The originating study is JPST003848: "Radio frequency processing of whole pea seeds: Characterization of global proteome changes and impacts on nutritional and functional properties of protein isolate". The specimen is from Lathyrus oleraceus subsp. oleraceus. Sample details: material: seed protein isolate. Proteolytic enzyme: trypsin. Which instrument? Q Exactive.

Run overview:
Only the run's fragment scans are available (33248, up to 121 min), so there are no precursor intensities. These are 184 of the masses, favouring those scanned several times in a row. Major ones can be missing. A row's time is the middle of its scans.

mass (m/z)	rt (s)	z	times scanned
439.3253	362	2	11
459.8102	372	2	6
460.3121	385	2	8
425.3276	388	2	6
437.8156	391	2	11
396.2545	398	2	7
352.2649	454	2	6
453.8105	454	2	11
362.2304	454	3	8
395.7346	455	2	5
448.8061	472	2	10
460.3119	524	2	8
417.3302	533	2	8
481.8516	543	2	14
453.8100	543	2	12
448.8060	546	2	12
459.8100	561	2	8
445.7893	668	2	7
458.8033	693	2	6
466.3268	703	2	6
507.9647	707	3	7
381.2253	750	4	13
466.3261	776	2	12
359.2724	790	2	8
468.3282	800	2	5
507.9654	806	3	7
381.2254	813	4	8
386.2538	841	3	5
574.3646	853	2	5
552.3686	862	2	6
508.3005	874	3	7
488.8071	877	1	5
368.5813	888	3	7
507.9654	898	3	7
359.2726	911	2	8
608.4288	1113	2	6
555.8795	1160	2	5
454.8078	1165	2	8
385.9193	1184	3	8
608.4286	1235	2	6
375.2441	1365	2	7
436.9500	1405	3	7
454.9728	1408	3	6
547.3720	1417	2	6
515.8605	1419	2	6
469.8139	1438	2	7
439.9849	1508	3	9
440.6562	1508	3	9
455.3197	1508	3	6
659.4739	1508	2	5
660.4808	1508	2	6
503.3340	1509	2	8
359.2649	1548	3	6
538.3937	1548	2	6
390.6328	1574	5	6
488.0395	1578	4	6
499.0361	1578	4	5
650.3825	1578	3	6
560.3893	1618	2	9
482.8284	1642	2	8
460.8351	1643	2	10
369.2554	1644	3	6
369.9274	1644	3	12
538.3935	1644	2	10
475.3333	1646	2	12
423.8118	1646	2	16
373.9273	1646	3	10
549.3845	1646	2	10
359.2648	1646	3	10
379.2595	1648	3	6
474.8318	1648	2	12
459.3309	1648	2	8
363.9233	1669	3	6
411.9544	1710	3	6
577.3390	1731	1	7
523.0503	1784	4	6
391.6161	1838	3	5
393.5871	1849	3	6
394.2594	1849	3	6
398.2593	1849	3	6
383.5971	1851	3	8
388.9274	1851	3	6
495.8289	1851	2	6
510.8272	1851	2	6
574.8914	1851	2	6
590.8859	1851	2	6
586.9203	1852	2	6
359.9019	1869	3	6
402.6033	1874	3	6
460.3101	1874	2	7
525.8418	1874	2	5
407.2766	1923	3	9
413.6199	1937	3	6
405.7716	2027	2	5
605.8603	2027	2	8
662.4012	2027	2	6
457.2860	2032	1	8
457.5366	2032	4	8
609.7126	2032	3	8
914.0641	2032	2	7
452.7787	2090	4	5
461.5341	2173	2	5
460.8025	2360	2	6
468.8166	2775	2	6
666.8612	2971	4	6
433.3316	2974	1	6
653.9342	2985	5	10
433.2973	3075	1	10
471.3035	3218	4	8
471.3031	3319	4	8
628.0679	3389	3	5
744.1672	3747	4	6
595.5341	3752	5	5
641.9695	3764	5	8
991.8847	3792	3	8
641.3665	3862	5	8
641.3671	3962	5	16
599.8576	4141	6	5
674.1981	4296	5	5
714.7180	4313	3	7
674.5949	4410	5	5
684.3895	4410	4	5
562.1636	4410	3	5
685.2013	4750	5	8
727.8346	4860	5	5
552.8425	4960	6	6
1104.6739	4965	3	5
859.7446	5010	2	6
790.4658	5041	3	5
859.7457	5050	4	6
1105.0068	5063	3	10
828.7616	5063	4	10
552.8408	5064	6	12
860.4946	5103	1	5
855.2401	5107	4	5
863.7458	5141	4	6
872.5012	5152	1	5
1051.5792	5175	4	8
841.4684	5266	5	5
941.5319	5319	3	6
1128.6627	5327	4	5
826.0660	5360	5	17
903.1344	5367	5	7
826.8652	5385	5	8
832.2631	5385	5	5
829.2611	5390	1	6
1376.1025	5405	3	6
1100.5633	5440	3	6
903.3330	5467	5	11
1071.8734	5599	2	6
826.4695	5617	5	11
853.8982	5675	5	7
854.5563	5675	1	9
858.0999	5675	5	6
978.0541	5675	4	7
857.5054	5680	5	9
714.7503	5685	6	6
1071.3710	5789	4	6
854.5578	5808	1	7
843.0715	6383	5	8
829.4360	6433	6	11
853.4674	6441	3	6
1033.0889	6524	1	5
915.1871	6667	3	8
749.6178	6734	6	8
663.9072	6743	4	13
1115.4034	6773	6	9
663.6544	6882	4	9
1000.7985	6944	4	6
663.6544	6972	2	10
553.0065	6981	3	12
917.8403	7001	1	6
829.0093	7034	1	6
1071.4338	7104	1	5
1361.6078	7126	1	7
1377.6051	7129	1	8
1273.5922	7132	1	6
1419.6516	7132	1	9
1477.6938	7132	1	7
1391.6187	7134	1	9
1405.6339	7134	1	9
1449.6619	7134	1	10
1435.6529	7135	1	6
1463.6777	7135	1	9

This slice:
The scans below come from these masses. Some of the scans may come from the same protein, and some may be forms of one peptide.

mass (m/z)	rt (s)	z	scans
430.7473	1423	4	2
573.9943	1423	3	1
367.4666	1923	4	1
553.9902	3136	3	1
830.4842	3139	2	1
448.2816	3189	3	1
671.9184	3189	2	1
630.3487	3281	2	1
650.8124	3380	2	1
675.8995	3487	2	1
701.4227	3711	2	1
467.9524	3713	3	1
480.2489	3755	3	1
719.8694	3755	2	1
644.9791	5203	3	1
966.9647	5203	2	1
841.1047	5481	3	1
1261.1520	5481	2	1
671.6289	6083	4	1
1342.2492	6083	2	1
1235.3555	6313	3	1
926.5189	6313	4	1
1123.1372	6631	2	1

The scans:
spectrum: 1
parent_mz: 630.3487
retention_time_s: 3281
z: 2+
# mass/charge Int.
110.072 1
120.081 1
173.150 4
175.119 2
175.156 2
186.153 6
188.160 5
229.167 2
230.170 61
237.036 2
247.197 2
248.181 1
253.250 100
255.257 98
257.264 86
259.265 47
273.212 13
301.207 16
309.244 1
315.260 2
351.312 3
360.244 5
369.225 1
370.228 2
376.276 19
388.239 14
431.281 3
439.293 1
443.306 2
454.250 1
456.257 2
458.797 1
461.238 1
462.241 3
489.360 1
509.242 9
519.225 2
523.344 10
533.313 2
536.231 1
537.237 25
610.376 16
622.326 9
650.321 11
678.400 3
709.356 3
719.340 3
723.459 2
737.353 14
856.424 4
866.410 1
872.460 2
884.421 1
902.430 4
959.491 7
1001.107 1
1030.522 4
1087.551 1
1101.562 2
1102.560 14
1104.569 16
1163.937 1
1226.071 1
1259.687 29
Proposed peptide: [+229.1629]-ASC[+45.9877]ISFK[+229.1629] (0.90)
Assigned peaks: y1 at 376.28, y2 at 523.34, y3 at 610.38, y4 at 723.46, y5 at 872.46, y6 at 959.49, b1 at 301.21, b2 at 388.24, b3 at 537.24, b4 at 650.32, b5 at 737.35, b6 at 884.42, b2-18 at 370.23, b3-18 at 519.23, b5-18 at 719.34, b6-18 at 866.41, a1 at 273.21, a2 at 360.24, a3 at 509.24, a4 at 622.33, a5 at 709.36, a6 at 856.42, precursor at 1259.69, imm. F at 120.08, cleaved tag at 230.17

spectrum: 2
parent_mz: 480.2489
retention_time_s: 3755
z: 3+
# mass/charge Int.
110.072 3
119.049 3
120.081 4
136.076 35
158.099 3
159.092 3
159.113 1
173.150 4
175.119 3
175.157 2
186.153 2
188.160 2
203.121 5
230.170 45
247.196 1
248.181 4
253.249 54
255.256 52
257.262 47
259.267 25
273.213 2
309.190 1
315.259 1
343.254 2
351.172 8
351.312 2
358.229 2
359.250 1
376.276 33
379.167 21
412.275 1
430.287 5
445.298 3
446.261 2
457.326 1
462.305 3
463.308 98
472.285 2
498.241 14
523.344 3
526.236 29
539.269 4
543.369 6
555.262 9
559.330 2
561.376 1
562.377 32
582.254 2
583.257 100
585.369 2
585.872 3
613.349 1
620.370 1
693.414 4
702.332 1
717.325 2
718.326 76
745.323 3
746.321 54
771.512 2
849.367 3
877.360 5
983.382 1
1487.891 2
Proposed peptide: [+229.1629]-C[+45.9877]FGYMVSK[+229.1629] (0.90)
Assigned peaks: y1 at 376.28, y2 at 463.31, y3 at 562.38, y4 at 693.41, b1 at 379.17, b2 at 526.24, b3 at 583.26, b4 at 746.32, b5 at 877.36, y1-17 at 359.25, y2-18 at 445.30, a1 at 351.17, a2 at 498.24, a3 at 555.26, a4 at 718.33, a5 at 849.37, imm. F at 120.08, imm. Y at 136.08, cleaved tag at 230.17

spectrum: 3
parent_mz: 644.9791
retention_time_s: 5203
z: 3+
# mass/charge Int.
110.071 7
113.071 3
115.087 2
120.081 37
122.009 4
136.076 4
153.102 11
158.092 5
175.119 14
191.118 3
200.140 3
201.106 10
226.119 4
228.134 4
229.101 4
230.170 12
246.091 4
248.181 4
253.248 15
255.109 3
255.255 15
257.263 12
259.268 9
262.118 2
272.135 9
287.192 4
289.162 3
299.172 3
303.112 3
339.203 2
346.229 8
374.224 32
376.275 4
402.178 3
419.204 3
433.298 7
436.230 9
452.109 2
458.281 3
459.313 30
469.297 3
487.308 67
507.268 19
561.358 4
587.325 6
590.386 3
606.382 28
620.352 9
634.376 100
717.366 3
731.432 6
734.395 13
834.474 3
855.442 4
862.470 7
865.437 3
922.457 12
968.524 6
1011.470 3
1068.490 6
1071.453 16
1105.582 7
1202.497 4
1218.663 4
Proposed peptide: [+229.1629]-GSLFPMC[+45.9877]GMNLAFNR (0.90)
Assigned peaks: y1 at 175.12, y2 at 289.16, y3 at 436.23, y4 at 507.27, y5 at 620.35, y6 at 734.40, y7 at 865.44, y8 at 922.46, y9 at 1071.45, y10 at 1202.50, b1 at 287.19, b2 at 374.22, b3 at 487.31, b4 at 634.38, b5 at 731.43, b6 at 862.47, b7 at 1011.47, b8 at 1068.49, y1-17 at 158.09, y2-17 at 272.14, y3-17 at 419.20, y6-17 at 717.37, b3-18 at 469.30, a2 at 346.23, a3 at 459.31, a4 at 606.38, a6 at 834.47, int NL-28 at 200.14, int PM-28 at 201.11, int NL at 228.13, int PM at 229.10, int MN at 246.09, int FN at 262.12, int NLA at 299.17, int GMN at 303.11, int C[+45.9877]GMN at 452.11, imm. F at 120.08, cleaved tag at 230.17

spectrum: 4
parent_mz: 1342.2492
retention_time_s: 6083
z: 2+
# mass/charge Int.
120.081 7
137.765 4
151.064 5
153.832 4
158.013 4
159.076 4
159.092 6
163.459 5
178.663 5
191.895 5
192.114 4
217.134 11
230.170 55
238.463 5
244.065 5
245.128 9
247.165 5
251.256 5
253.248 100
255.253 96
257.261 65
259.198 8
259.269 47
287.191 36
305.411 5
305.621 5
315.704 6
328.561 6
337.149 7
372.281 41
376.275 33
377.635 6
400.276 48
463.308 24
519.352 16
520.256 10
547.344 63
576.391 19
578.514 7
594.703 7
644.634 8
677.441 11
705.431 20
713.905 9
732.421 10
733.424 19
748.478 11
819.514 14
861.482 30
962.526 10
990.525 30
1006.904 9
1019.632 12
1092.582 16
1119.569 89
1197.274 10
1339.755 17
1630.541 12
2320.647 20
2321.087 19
Proposed peptide: (tmt)-GIFWQEEIIPFFQAATLSK(tmt) (0.99)
Assigned peaks: y1 at 376.28, y2 at 463.31, y3 at 576.39, y4 at 677.44, y5 at 748.48, y6 at 819.51, b1 at 287.19, b2 at 400.28, b3 at 547.34, b4 at 733.42, b5 at 861.48, b6 at 990.53, b7 at 1119.57, a1 at 259.20, a2 at 372.28, a3 at 519.35, a4 at 705.43, a6 at 962.53, int PF-28 at 217.13, int PF at 245.13, int PFFQ at 520.26, imm. F at 120.08, imm. W at 159.09, cleaved tag at 230.17

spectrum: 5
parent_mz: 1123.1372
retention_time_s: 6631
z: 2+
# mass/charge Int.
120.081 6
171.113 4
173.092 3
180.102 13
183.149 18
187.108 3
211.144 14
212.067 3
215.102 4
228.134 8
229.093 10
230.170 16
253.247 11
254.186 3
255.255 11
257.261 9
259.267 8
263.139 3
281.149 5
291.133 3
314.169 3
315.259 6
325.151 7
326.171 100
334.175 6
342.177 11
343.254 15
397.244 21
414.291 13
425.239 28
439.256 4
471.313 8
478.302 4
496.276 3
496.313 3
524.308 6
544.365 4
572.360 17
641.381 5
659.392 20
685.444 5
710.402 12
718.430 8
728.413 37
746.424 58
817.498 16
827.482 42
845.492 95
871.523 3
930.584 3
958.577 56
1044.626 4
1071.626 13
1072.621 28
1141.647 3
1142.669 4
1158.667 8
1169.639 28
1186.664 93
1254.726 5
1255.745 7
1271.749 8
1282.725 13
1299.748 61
Proposed peptide: no peptide assigned

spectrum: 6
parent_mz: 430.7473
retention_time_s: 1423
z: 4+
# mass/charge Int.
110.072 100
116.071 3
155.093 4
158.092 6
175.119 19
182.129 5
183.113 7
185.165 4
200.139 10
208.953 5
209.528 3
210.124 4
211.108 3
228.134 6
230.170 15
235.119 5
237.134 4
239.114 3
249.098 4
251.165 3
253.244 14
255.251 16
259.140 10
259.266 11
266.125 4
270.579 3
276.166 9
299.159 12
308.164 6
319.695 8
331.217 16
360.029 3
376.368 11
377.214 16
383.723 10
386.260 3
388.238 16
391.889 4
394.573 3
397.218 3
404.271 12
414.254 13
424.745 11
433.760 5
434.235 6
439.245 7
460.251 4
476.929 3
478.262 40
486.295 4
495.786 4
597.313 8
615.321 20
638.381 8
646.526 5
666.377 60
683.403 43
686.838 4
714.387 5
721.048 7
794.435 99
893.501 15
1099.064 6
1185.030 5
Proposed peptide: (tmt)-TTPHQVLVHTTTR (0.99)
Assigned peaks: y1 at 175.12, y2 at 276.17, y3 at 377.21, y4 at 478.26, y5 at 615.32, y5^2+ at 308.16, y6 at 714.39, b1 at 331.22, b4 at 666.38, b5 at 794.44, b6 at 893.50, y1-17 at 158.09, y2-17 at 259.14, y4-18 at 460.25, y5-18 at 597.31, y5-18^2+ at 299.16, b2-18 at 414.25, a2 at 404.27, a4 at 638.38, int QV-28 at 200.14, int QV at 228.13, int PH at 235.12, int VH at 237.13, int HT at 239.11, int HQ at 266.13, imm. H at 110.07, cleaved tag at 230.17

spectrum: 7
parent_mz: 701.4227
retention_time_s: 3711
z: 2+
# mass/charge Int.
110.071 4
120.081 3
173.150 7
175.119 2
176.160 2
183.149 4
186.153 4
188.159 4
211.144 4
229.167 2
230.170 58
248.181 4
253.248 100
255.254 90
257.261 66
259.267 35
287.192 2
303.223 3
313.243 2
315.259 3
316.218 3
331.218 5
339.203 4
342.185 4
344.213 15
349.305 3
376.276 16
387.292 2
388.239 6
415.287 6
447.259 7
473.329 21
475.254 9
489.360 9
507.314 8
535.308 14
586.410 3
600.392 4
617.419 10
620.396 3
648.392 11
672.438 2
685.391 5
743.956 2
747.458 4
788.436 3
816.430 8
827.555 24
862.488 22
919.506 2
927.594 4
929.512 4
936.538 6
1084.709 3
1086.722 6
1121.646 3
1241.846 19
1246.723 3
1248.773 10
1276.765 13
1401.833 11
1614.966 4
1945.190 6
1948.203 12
Proposed peptide: (tmt)-NMPLMLPK(tmt) (0.90)
Assigned peaks: y1 at 376.28, y2 at 473.33, y3 at 586.41, y6 at 927.59, b1 at 344.21, b2 at 475.25, b4 at 685.39, b5 at 816.43, b6 at 929.51, a1 at 316.22, a2 at 447.26, a5 at 788.44, precursor at 1401.83, cleaved tag at 230.17
Likely also present: (tmt)-TGFLVDGK(tmt)PIQLK(tmt)/3 at m/z 701.78, with b2 at 388.24, y2 at 489.36, b3 at 535.31, y3 at 617.42, b4 at 648.39, b5 at 747.46, y5 at 827.56, b6 at 862.49, b7 at 919.51, b8 at 1276.77, b11 at 1614.97

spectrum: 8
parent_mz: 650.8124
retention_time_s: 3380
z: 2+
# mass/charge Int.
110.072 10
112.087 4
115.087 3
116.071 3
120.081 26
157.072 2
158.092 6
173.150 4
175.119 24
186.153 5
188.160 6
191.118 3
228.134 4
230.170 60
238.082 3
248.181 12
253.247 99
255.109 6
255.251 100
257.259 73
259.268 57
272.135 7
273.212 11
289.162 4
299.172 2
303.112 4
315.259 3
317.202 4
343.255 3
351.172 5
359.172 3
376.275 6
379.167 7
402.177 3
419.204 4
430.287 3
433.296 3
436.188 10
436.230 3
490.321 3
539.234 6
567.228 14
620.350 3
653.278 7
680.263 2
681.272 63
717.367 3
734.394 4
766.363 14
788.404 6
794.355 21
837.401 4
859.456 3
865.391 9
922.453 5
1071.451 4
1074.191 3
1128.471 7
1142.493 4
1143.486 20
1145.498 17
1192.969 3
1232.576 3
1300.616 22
Relative to scan 3, this peptide measures about 632.31 Da lighter. The peaks in common include that scan's y1, y2, y3, y5, y6 and y8. Moved by the same mass: scan 3's b7 to 379.17 (b1 here), b8 to 436.19 (b2 here).
Proposed peptide: [+229.1629]-C[+45.9877]GMNLAFNR (0.90)
Assigned peaks: y1 at 175.12, y2 at 289.16, y3 at 436.23, y5 at 620.35, y6 at 734.39, y8 at 922.45, b1 at 379.17, b2 at 436.19, b3 at 567.23, b4 at 681.27, b5 at 794.36, b6 at 865.39, y1-17 at 158.09, y2-17 at 272.14, y3-17 at 419.20, y6-17 at 717.37, a1 at 351.17, a3 at 539.23, a4 at 653.28, a5 at 766.36, a6 at 837.40, precursor at 1300.62, int NLA at 299.17, int GMN at 303.11, int MNL at 359.17, imm. R-17 at 112.09, imm. F at 120.08, cleaved tag at 230.17

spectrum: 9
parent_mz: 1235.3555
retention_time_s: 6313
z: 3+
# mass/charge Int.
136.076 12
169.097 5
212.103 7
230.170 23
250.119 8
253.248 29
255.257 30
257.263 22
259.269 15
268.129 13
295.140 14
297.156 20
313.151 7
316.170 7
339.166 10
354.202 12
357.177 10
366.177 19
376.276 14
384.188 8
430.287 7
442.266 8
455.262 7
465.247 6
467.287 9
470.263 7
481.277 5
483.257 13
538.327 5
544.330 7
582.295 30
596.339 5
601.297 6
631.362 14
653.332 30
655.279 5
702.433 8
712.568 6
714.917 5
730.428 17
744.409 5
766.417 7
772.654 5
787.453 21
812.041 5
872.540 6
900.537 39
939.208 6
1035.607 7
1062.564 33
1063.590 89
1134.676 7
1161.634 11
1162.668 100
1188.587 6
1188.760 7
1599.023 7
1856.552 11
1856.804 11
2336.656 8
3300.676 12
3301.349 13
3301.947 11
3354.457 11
Proposed peptide: [+229.1629]-SINSVGLYVPGGTAVLPSTALMLAVPAQIAGC[+45.9877]K[+229.1629] isolated at M+1 (0.90)
Assigned peaks: y1 at 376.28, y3 at 582.30, y4 at 653.33, y5 at 766.42, y7^2+ at 483.26, y8 at 1062.56, y9 at 1161.63, b2 at 430.29, b3 at 544.33, b4 at 631.36, b5 at 730.43, b6 at 787.45, b7 at 900.54, b8 at 1063.59, b9 at 1162.67, a5 at 702.43, a7 at 872.54, a8 at 1035.61, a9 at 1134.68, int PA at 169.10, int PGG at 212.10, int PAQ at 297.16, int PGGT at 313.15, int ALM at 316.17, int PSTA at 357.18, int PGGTA at 384.19, int PSTAL at 470.26, int PAQIA at 481.28, imm. Y at 136.08, cleaved tag at 230.17

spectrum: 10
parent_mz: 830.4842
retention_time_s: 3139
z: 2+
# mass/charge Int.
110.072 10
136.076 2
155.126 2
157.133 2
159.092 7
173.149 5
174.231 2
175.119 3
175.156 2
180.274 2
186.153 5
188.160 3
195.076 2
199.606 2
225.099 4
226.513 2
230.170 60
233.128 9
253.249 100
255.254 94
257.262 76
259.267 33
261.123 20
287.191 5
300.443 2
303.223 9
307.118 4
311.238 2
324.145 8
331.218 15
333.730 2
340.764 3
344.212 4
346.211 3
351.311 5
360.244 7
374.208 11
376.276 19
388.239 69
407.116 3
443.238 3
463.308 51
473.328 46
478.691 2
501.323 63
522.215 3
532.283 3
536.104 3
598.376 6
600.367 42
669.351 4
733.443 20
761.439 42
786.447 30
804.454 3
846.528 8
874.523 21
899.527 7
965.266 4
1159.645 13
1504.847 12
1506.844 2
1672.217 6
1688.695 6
Proposed peptide: (tmt)-TGLPYIWHSK(tmt) (0.80) / (tmt)-TGLPYLWHSK(tmt) (0.20)
These differ only by I and L, which have the same mass.
Assigned peaks, assuming the first: y1 at 376.28, y2 at 463.31, y3 at 600.37, y4 at 786.45, y5 at 899.53, y7 at 1159.65, b1 at 331.22, b2 at 388.24, b3 at 501.32, b4 at 598.38, b5 at 761.44, b6 at 874.52, a1 at 303.22, a2 at 360.24, a3 at 473.33, a5 at 733.44, a6 at 846.53, int HS at 225.10, int PY-28 at 233.13, int PY at 261.12, int WH at 324.15, int LPY at 374.21, imm. H at 110.07, imm. Y at 136.08, imm. W at 159.09, cleaved tag at 230.17

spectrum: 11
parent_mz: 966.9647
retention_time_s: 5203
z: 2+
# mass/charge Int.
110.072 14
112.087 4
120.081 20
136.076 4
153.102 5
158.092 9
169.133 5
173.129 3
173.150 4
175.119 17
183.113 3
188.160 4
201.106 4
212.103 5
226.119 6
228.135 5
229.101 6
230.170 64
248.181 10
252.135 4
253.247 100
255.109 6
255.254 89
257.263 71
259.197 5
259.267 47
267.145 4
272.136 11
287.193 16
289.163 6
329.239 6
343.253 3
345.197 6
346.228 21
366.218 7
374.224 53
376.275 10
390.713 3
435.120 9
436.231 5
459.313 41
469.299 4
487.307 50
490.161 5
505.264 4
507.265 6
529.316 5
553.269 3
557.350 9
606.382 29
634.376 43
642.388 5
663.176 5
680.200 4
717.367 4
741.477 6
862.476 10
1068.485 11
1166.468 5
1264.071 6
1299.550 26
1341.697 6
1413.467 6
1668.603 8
The same neutral mass as scan 3, at another charge and at about the same time. Shared peaks include scan 3's b3, b4, b6, b8, y1, y2, y3 and y4.
Proposed peptide: [+229.1629]-GSLFPMC[+45.9877]GMNLAFNR (0.90)
Assigned peaks: y1 at 175.12, y2 at 289.16, y3 at 436.23, y4 at 507.27, y11 at 1299.55, b1 at 287.19, b2 at 374.22, b3 at 487.31, b4 at 634.38, b6 at 862.48, b8 at 1068.49, y1-17 at 158.09, y2-17 at 272.14, y6-17 at 717.37, b3-18 at 469.30, a1 at 259.20, a2 at 346.23, a3 at 459.31, a4 at 606.38, int PMC[+45.9877]G at 435.12, int PMC[+45.9877]GMN at 680.20, imm. R-17 at 112.09, imm. F at 120.08, cleaved tag at 230.17

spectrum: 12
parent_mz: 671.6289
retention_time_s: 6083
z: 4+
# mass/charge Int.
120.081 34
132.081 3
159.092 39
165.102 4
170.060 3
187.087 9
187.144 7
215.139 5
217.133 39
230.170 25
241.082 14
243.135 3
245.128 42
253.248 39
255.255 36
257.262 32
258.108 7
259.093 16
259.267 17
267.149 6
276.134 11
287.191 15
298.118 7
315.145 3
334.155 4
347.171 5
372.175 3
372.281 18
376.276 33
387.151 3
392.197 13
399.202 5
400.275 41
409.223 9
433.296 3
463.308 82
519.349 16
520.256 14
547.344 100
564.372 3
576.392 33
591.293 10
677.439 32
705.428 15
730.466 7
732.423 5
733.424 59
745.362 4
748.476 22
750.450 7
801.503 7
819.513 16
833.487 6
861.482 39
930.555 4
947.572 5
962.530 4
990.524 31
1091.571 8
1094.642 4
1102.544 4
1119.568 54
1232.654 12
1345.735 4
The same neutral mass as scan 4, at another charge and at about the same time. The peaks in common include scan 4's b6, b7, y1, y2, y3, y4, y5 and y6.
Proposed peptide: (tmt)-GIFWQEEIIPFFQAATLSK(tmt) (0.99)
Assigned peaks: y1 at 376.28, y2 at 463.31, y3 at 576.39, y4 at 677.44, y5 at 748.48, y6 at 819.51, y7 at 947.57, y8 at 1094.64, b1 at 287.19, b2 at 400.28, b3 at 547.34, b4 at 733.42, b5 at 861.48, b6 at 990.52, b7 at 1119.57, b8 at 1232.65, b9 at 1345.74, y5-18 at 730.47, y6-18 at 801.50, b7-17 at 1102.54, a2 at 372.28, a3 at 519.35, a4 at 705.43, a5 at 833.49, a6 at 962.53, a7 at 1091.57, int TL-28 at 187.14, int TL at 215.14, int PF-28 at 217.13, int EE-18 at 241.08, int EI at 243.14, int PF at 245.13, int QE at 258.11, int EE at 259.09, int FQ at 276.13, int WQ at 315.15, int FW at 334.16, int FQA at 347.17, int EEI at 372.18, int QEE at 387.15, int PFF at 392.20, int PFFQ at 520.26, int PFFQA at 591.29, imm. F at 120.08, imm. W at 159.09, cleaved tag at 230.17

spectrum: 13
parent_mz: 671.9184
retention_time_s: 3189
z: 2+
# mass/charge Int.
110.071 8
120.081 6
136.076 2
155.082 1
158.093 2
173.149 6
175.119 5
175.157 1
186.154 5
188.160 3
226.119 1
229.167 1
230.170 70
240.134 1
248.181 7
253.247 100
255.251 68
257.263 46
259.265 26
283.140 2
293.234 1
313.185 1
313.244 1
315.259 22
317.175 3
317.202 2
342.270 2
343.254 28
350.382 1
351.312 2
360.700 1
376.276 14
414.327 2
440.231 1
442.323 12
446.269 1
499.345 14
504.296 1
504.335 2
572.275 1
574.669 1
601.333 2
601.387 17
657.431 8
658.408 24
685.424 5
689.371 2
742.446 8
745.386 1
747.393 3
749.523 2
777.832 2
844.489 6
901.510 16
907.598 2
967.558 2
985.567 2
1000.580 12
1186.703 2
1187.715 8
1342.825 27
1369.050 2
Proposed peptide: (tmt)-IVGWGPQK(tmt) (0.99)
Assigned peaks: y1 at 376.28, y2 at 504.34, y3 at 601.39, y4 at 658.41, y5 at 844.49, y6 at 901.51, y7 at 1000.58, b1 at 343.25, b2 at 442.32, b3 at 499.35, b4 at 685.42, b5 at 742.45, b7 at 967.56, a1 at 315.26, a2 at 414.33, a4 at 657.43, precursor at 1342.83, int GPQ at 283.14, cleaved tag at 230.17

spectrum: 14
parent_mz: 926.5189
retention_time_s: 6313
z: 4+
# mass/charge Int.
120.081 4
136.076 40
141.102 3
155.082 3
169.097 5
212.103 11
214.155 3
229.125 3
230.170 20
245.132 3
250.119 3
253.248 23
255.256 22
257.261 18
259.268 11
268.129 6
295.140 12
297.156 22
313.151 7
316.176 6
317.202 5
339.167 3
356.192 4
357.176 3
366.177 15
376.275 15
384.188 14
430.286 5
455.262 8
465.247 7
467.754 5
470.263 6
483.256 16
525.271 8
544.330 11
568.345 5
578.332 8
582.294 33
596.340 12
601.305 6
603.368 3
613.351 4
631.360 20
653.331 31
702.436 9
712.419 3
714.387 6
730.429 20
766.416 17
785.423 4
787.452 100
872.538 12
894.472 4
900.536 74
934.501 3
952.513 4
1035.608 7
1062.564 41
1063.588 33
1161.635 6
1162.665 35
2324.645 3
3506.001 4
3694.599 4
Proposed peptide: [+229.1629]-SINSVGLYVPGGTAVLPSTALMLAVPAQIAGC[+45.9877]K[+229.1629] (0.90)
Assigned peaks: y1 at 376.28, y2 at 525.27, y3 at 582.29, y4 at 653.33, y5 at 766.42, y6 at 894.47, y7^2+ at 483.26, y8 at 1062.56, y9 at 1161.64, b1 at 317.20, b2 at 430.29, b3 at 544.33, b4 at 631.36, b5 at 730.43, b6 at 787.45, b7 at 900.54, b8 at 1063.59, b9 at 1162.67, b4-18 at 613.35, b5-18 at 712.42, a4 at 603.37, a5 at 702.44, a7 at 872.54, a8 at 1035.61, int PA-28 at 141.10, int PG at 155.08, int PA at 169.10, int PGG at 212.10, int LM at 245.13, int PAQ at 297.16, int PGGT at 313.15, int PSTA at 357.18, int PGGTA at 384.19, int PSTAL at 470.26, int PSTALM at 601.31, imm. Y at 136.08, cleaved tag at 230.17

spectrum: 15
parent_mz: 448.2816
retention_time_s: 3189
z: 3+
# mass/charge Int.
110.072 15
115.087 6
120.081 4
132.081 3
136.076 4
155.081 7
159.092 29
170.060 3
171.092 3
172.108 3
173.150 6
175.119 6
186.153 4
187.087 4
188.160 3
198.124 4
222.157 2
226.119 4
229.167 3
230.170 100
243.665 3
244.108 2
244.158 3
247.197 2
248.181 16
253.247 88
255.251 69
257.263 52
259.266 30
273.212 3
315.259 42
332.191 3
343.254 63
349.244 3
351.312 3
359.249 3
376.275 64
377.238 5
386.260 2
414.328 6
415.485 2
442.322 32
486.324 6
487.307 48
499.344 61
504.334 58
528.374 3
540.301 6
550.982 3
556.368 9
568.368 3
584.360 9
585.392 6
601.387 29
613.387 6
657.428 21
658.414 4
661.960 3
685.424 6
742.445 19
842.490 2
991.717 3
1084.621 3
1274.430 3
Same neutral mass as scan 13, in a different charge state and at about the same time. Recurring here: scan 13's b2, b3, b4, b5, y1, y2, y3 and y4.
Proposed peptide: (tmt)-IVGWGPQK(tmt) (0.99)
Assigned peaks: y1 at 376.28, y2 at 504.33, y3 at 601.39, y4 at 658.41, b1 at 343.25, b2 at 442.32, b3 at 499.34, b4 at 685.42, b5 at 742.45, y1-17 at 359.25, y2-18 at 486.32, y2-17 at 487.31, y2-17^2+ at 244.16, y3-17 at 584.36, a1 at 315.26, a2 at 414.33, a4 at 657.43, int GP at 155.08, int PQ-28 at 198.12, int PQ at 226.12, int GW at 244.11, imm. W at 159.09, cleaved tag at 230.17

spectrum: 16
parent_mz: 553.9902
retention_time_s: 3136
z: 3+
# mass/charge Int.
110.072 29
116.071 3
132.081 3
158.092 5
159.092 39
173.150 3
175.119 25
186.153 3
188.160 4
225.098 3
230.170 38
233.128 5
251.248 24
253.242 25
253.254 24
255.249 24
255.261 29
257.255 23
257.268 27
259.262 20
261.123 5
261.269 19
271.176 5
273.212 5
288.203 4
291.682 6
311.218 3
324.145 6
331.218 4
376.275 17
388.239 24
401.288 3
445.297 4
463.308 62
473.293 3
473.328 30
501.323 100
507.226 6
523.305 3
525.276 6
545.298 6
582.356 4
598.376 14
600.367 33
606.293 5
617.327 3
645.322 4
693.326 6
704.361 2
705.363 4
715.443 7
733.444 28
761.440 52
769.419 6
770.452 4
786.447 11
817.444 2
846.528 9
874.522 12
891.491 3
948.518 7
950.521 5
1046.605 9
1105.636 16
Proposed peptide: (tmt)-TGLPYIWHSK(tmt) (0.75) / (tmt)-TGLPYLWHSK(tmt) (0.15)
These differ only by I and L, which have the same mass.
Assigned peaks, assuming the first: y1 at 376.28, y2 at 463.31, y3 at 600.37, y4 at 786.45, b1 at 331.22, b2 at 388.24, b3 at 501.32, b4 at 598.38, b5 at 761.44, b6 at 874.52, y2-18 at 445.30, y3-18 at 582.36, y3-18^2+ at 291.68, y4-17 at 769.42, a3 at 473.33, a5 at 733.44, a6 at 846.53, int HS at 225.10, int PY-28 at 233.13, int PY at 261.12, int WH at 324.15, imm. H at 110.07, imm. W at 159.09, cleaved tag at 230.17

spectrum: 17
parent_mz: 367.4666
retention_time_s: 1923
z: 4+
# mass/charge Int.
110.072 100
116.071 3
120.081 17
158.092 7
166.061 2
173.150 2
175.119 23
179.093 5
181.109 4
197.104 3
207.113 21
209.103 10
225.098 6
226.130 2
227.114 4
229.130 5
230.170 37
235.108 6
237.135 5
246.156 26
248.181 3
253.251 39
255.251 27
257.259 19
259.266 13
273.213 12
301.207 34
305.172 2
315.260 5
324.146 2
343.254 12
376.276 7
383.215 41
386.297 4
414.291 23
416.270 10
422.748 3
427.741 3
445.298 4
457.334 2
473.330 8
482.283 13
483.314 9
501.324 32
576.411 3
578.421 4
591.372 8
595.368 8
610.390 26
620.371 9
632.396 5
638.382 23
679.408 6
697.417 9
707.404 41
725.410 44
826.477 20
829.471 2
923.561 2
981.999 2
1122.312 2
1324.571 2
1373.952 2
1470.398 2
Proposed peptide: (tmt)-ALSHSFIVHAR (0.99)
Assigned peaks: y1 at 175.12, y2 at 246.16, y3 at 383.22, y4 at 482.28, y5 at 595.37, y7 at 829.47, b1 at 301.21, b2 at 414.29, b3 at 501.32, b4 at 638.38, b5 at 725.41, y1-17 at 158.09, y2-17 at 229.13, b3-18 at 483.31, b4-18 at 620.37, b5-18 at 707.40, b6-18^2+ at 427.74, a1 at 273.21, a2 at 386.30, a3 at 473.33, a4 at 610.39, a5 at 697.42, int HA-28 at 181.11, int SH-28 at 197.10, int SF-28 at 207.11, int HA at 209.10, int SH at 225.10, int SF at 235.11, int VH at 237.14, imm. H at 110.07, imm. F at 120.08, cleaved tag at 230.17

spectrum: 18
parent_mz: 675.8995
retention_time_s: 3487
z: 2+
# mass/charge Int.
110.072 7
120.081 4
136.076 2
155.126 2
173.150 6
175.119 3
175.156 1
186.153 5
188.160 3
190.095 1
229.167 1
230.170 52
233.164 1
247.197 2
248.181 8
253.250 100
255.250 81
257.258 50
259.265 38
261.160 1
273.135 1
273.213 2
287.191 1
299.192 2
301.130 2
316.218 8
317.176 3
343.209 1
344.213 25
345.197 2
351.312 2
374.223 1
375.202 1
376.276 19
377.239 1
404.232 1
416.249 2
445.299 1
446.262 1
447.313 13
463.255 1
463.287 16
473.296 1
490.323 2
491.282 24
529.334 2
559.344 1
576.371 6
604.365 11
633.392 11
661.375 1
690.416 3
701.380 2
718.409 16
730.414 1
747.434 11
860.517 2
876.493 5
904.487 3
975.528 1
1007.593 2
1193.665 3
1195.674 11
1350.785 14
Proposed peptide: (tmt)-NFINWAK(tmt) (0.99)
Assigned peaks: y1 at 376.28, y2 at 447.31, y3 at 633.39, y4 at 747.43, y4^2+ at 374.22, y5 at 860.52, y6 at 1007.59, b1 at 344.21, b2 at 491.28, b3 at 604.37, b4 at 718.41, b5 at 904.49, b6 at 975.53, y4-17 at 730.41, b4-17 at 701.38, a1 at 316.22, a2 at 463.29, a3 at 576.37, a4 at 690.42, a5 at 876.49, precursor at 1350.79, int FIN at 375.20, imm. F at 120.08, cleaved tag at 230.17

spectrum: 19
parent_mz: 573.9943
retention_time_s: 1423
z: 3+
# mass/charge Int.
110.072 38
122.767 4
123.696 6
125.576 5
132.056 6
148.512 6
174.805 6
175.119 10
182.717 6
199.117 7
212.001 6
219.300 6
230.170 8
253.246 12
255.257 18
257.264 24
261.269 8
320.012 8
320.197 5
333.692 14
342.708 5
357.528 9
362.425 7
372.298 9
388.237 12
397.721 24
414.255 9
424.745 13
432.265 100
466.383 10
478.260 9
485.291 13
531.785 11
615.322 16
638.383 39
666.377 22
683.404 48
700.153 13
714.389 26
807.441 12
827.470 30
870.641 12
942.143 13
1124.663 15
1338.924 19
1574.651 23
The same neutral mass as scan 6, in a different charge state and at about the same time. The peaks in common include that scan's b4, y1, y4, y5 and y6.
Proposed peptide: (tmt)-TTPHQVLVHTTTR (0.99)
Assigned peaks: y1 at 175.12, y4 at 478.26, y5 at 615.32, y6 at 714.39, y7 at 827.47, b2 at 432.27, b4 at 666.38, b4^2+ at 333.69, b5^2+ at 397.72, b2-18 at 414.26, a4 at 638.38, imm. H at 110.07, cleaved tag at 230.17

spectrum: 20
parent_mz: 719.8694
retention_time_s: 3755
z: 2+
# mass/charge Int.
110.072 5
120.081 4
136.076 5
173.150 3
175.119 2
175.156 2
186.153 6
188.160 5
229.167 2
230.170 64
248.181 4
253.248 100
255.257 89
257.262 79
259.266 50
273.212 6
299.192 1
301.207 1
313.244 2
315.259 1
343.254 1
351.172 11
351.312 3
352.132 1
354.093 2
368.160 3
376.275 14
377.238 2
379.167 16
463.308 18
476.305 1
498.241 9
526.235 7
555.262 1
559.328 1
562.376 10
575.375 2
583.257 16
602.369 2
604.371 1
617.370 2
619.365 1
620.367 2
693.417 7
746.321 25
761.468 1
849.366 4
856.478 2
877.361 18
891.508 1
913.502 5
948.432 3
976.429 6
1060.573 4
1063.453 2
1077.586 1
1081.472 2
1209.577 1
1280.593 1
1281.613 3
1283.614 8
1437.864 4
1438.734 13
Same neutral mass as scan 2, at another charge and at about the same time. The peaks in common include that scan's b2, b3, b4, b5, y1, y2, y3 and y4.
Proposed peptide: [+229.1629]-C[+45.9877]FGYMVSK[+229.1629] (0.90)
Assigned peaks: y1 at 376.28, y2 at 463.31, y3 at 562.38, y4 at 693.42, y5 at 856.48, y6 at 913.50, y7 at 1060.57, b1 at 379.17, b2 at 526.24, b3 at 583.26, b4 at 746.32, b5 at 877.36, b6 at 976.43, b7 at 1063.45, a1 at 351.17, a2 at 498.24, a3 at 555.26, a5 at 849.37, a6 at 948.43, precursor at 1438.73, int GYM at 352.13, int FGY at 368.16, imm. F at 120.08, imm. Y at 136.08, cleaved tag at 230.17

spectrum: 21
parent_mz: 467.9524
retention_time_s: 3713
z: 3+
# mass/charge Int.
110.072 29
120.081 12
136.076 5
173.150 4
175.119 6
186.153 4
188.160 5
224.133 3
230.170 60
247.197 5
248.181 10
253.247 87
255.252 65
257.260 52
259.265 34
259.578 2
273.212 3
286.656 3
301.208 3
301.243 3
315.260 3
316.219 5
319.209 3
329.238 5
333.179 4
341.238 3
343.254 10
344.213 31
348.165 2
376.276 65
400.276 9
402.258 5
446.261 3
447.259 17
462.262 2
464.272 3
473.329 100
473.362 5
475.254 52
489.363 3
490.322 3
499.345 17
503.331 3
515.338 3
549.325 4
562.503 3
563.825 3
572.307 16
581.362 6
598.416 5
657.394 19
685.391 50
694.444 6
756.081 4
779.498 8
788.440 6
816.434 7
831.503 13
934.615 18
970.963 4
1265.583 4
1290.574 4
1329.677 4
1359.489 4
Same neutral mass as scan 7, in a different charge state and at about the same time. The peaks in common include that scan's b1, b2, b4, b5, y1 and y2.
Proposed peptide: (tmt)-NMPLMLPK(tmt) (0.99)
Assigned peaks: y1 at 376.28, y2 at 473.33, b1 at 344.21, b2 at 475.25, b3 at 572.31, b4 at 685.39, b5 at 816.43, a1 at 316.22, a2 at 447.26, a4 at 657.39, a5 at 788.44, cleaved tag at 230.17

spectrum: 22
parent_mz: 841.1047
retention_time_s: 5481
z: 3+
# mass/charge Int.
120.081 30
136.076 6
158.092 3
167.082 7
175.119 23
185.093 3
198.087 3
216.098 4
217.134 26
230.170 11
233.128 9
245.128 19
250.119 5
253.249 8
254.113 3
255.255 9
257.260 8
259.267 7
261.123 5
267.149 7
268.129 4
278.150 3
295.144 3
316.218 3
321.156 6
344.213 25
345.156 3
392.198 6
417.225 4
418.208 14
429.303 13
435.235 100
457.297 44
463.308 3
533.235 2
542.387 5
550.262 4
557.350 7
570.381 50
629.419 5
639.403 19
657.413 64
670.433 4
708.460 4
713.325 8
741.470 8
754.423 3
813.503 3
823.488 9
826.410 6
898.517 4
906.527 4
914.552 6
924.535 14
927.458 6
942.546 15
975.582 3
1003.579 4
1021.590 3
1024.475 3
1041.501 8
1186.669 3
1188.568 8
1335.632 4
Proposed peptide: (tmt)-NLLSPSTPFFFNTLYDPYR (0.99)
Assigned peaks: y1 at 175.12, y3 at 435.24, y4 at 550.26, y5 at 713.33, y6 at 826.41, y7 at 927.46, y8 at 1041.50, y9 at 1188.57, y10 at 1335.63, b1 at 344.21, b2 at 457.30, b3 at 570.38, b4 at 657.41, b7 at 942.55, b9 at 1186.67, y1-17 at 158.09, y2-17 at 321.16, y3-18 at 417.23, y3-17 at 418.21, y4-17 at 533.24, y8-17 at 1024.48, b4-18 at 639.40, b6-18 at 823.49, b7-18 at 924.54, b8-18 at 1021.59, a1 at 316.22, a2 at 429.30, a3 at 542.39, a4 at 629.42, a7 at 914.55, int SP-18 at 167.08, int SP at 185.09, int NT-18 at 198.09, int NT at 216.10, int PF-28 at 217.13, int PY-28 at 233.13, int PF at 245.13, int PY at 261.12, int FF-28 at 267.15, int FF at 295.14, int PFF at 392.20, imm. F at 120.08, imm. Y at 136.08, cleaved tag at 230.17

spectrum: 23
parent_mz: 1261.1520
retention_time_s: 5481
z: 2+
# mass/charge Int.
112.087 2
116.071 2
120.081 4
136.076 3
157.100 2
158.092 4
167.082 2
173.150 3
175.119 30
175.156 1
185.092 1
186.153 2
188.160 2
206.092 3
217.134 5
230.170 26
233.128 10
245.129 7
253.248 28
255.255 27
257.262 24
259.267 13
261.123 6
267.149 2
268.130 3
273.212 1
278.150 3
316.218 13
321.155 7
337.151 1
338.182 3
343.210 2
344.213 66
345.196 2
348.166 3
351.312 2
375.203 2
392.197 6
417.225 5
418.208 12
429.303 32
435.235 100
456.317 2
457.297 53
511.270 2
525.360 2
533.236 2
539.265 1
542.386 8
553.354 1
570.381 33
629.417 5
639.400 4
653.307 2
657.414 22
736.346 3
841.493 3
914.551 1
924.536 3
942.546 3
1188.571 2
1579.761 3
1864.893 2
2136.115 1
The same neutral mass as scan 22, at another charge and at about the same time. Recurring here: that scan's b1, b2, b3, b4, b7, y1, y3 and y9.
Proposed peptide: (tmt)-NLLSPSTPFFFNTLYDPYR (0.99)
Assigned peaks: y1 at 175.12, y2 at 338.18, y3 at 435.24, y9 at 1188.57, y12 at 1579.76, y15 at 1864.89, b1 at 344.21, b2 at 457.30, b3 at 570.38, b4 at 657.41, b6 at 841.49, b7 at 942.55, y1-17 at 158.09, y2-17 at 321.16, y3-18 at 417.23, y3-17 at 418.21, y4-17 at 533.24, b3-17 at 553.35, b4-18 at 639.40, b7-18 at 924.54, a1 at 316.22, a2 at 429.30, a3 at 542.39, a4 at 629.42, a7 at 914.55, int SP-18 at 167.08, int SP at 185.09, int PF-28 at 217.13, int PY-28 at 233.13, int PF at 245.13, int PY at 261.12, int PFF at 392.20, int PFFF at 539.27, int PFFFN at 653.31, imm. R-17 at 112.09, imm. F at 120.08, imm. Y at 136.08, cleaved tag at 230.17

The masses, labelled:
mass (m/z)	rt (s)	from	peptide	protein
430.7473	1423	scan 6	(tmt)-TTPHQVLVHTTTR	Oleosin (A0A9D4Y0S6)
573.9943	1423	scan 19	(tmt)-TTPHQVLVHTTTR	Oleosin (A0A9D4Y0S6)
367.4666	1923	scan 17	(tmt)-ALSHSFIVHAR	Histidinol dehydrogenase, chloroplastic (A0A9D5BNL5)
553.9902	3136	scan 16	(tmt)-TGLPYIWHSK(tmt) (I or L uncertain)	UPTG
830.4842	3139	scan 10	(tmt)-TGLPYIWHSK(tmt) (I or L uncertain)	UPTG
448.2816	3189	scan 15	(tmt)-IVGWGPQK(tmt)	UDP-glycosyltransferase 83A1 (A0A9D4Y3Z8)
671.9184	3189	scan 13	(tmt)-IVGWGPQK(tmt)	UDP-glycosyltransferase 83A1 (A0A9D4Y3Z8)
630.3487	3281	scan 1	[+229.1629]-ASC[+45.9877]ISFK[+229.1629]	UPTG
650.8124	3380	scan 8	[+229.1629]-C[+45.9877]GMNLAFNR	UPTG
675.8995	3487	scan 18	(tmt)-NFINWAK(tmt)	UDP-glycosyltransferase 83A1 (A0A9D4Y3Z8)
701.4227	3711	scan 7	(tmt)-NMPLMLPK(tmt)	UDP-glycosyltransferase 83A1 (A0A9D4Y3Z8)
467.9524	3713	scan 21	(tmt)-NMPLMLPK(tmt)	UDP-glycosyltransferase 83A1 (A0A9D4Y3Z8)
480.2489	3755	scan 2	[+229.1629]-C[+45.9877]FGYMVSK[+229.1629]	UPTG
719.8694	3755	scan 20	[+229.1629]-C[+45.9877]FGYMVSK[+229.1629]	UPTG
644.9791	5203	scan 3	[+229.1629]-GSLFPMC[+45.9877]GMNLAFNR	UPTG
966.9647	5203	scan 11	[+229.1629]-GSLFPMC[+45.9877]GMNLAFNR	UPTG
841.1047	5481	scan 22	(tmt)-NLLSPSTPFFFNTLYDPYR	UPTG
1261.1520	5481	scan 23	(tmt)-NLLSPSTPFFFNTLYDPYR	UPTG
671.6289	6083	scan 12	(tmt)-GIFWQEEIIPFFQAATLSK(tmt)	UPTG
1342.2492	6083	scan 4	(tmt)-GIFWQEEIIPFFQAATLSK(tmt)	UPTG
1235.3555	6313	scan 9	[+229.1629]-SINSVGLYVPGGTAVLPSTALMLAVPAQIAGC[+45.9877]K[+229.1629] isolated at M+1	Histidinol dehydrogenase, chloroplastic (A0A9D5BNL5)
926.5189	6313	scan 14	[+229.1629]-SINSVGLYVPGGTAVLPSTALMLAVPAQIAGC[+45.9877]K[+229.1629]	Histidinol dehydrogenase, chloroplastic (A0A9D5BNL5)
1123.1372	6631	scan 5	unlabelled	-

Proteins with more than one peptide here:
- Scans 1, 2, 3, 4, 8, 10, 11, 12, 16, 20, 22 and 23: 7 peptides of Probable UDP-arabinopyranose mutase 1 (UPTG, O04300). These scans cover residues 76-82, 88-95, 126-144, 202-216, 259-268 and 282-300 of its 364 residues.
- Scans 7, 13, 15, 18 and 21: 3 peptides of UDP-glycosyltransferase 83A1 (KIW84_036092, A0A9D4Y3Z8). These scans cover residues 93-100, 326-333 and 442-448 of its 448 residues.
- Scans 9, 14 and 17: 2 peptides of Histidinol dehydrogenase, chloroplastic (KIW84_014580, A0A9D5BNL5). These scans cover residues 163-195 and 346-356 of its 482 residues.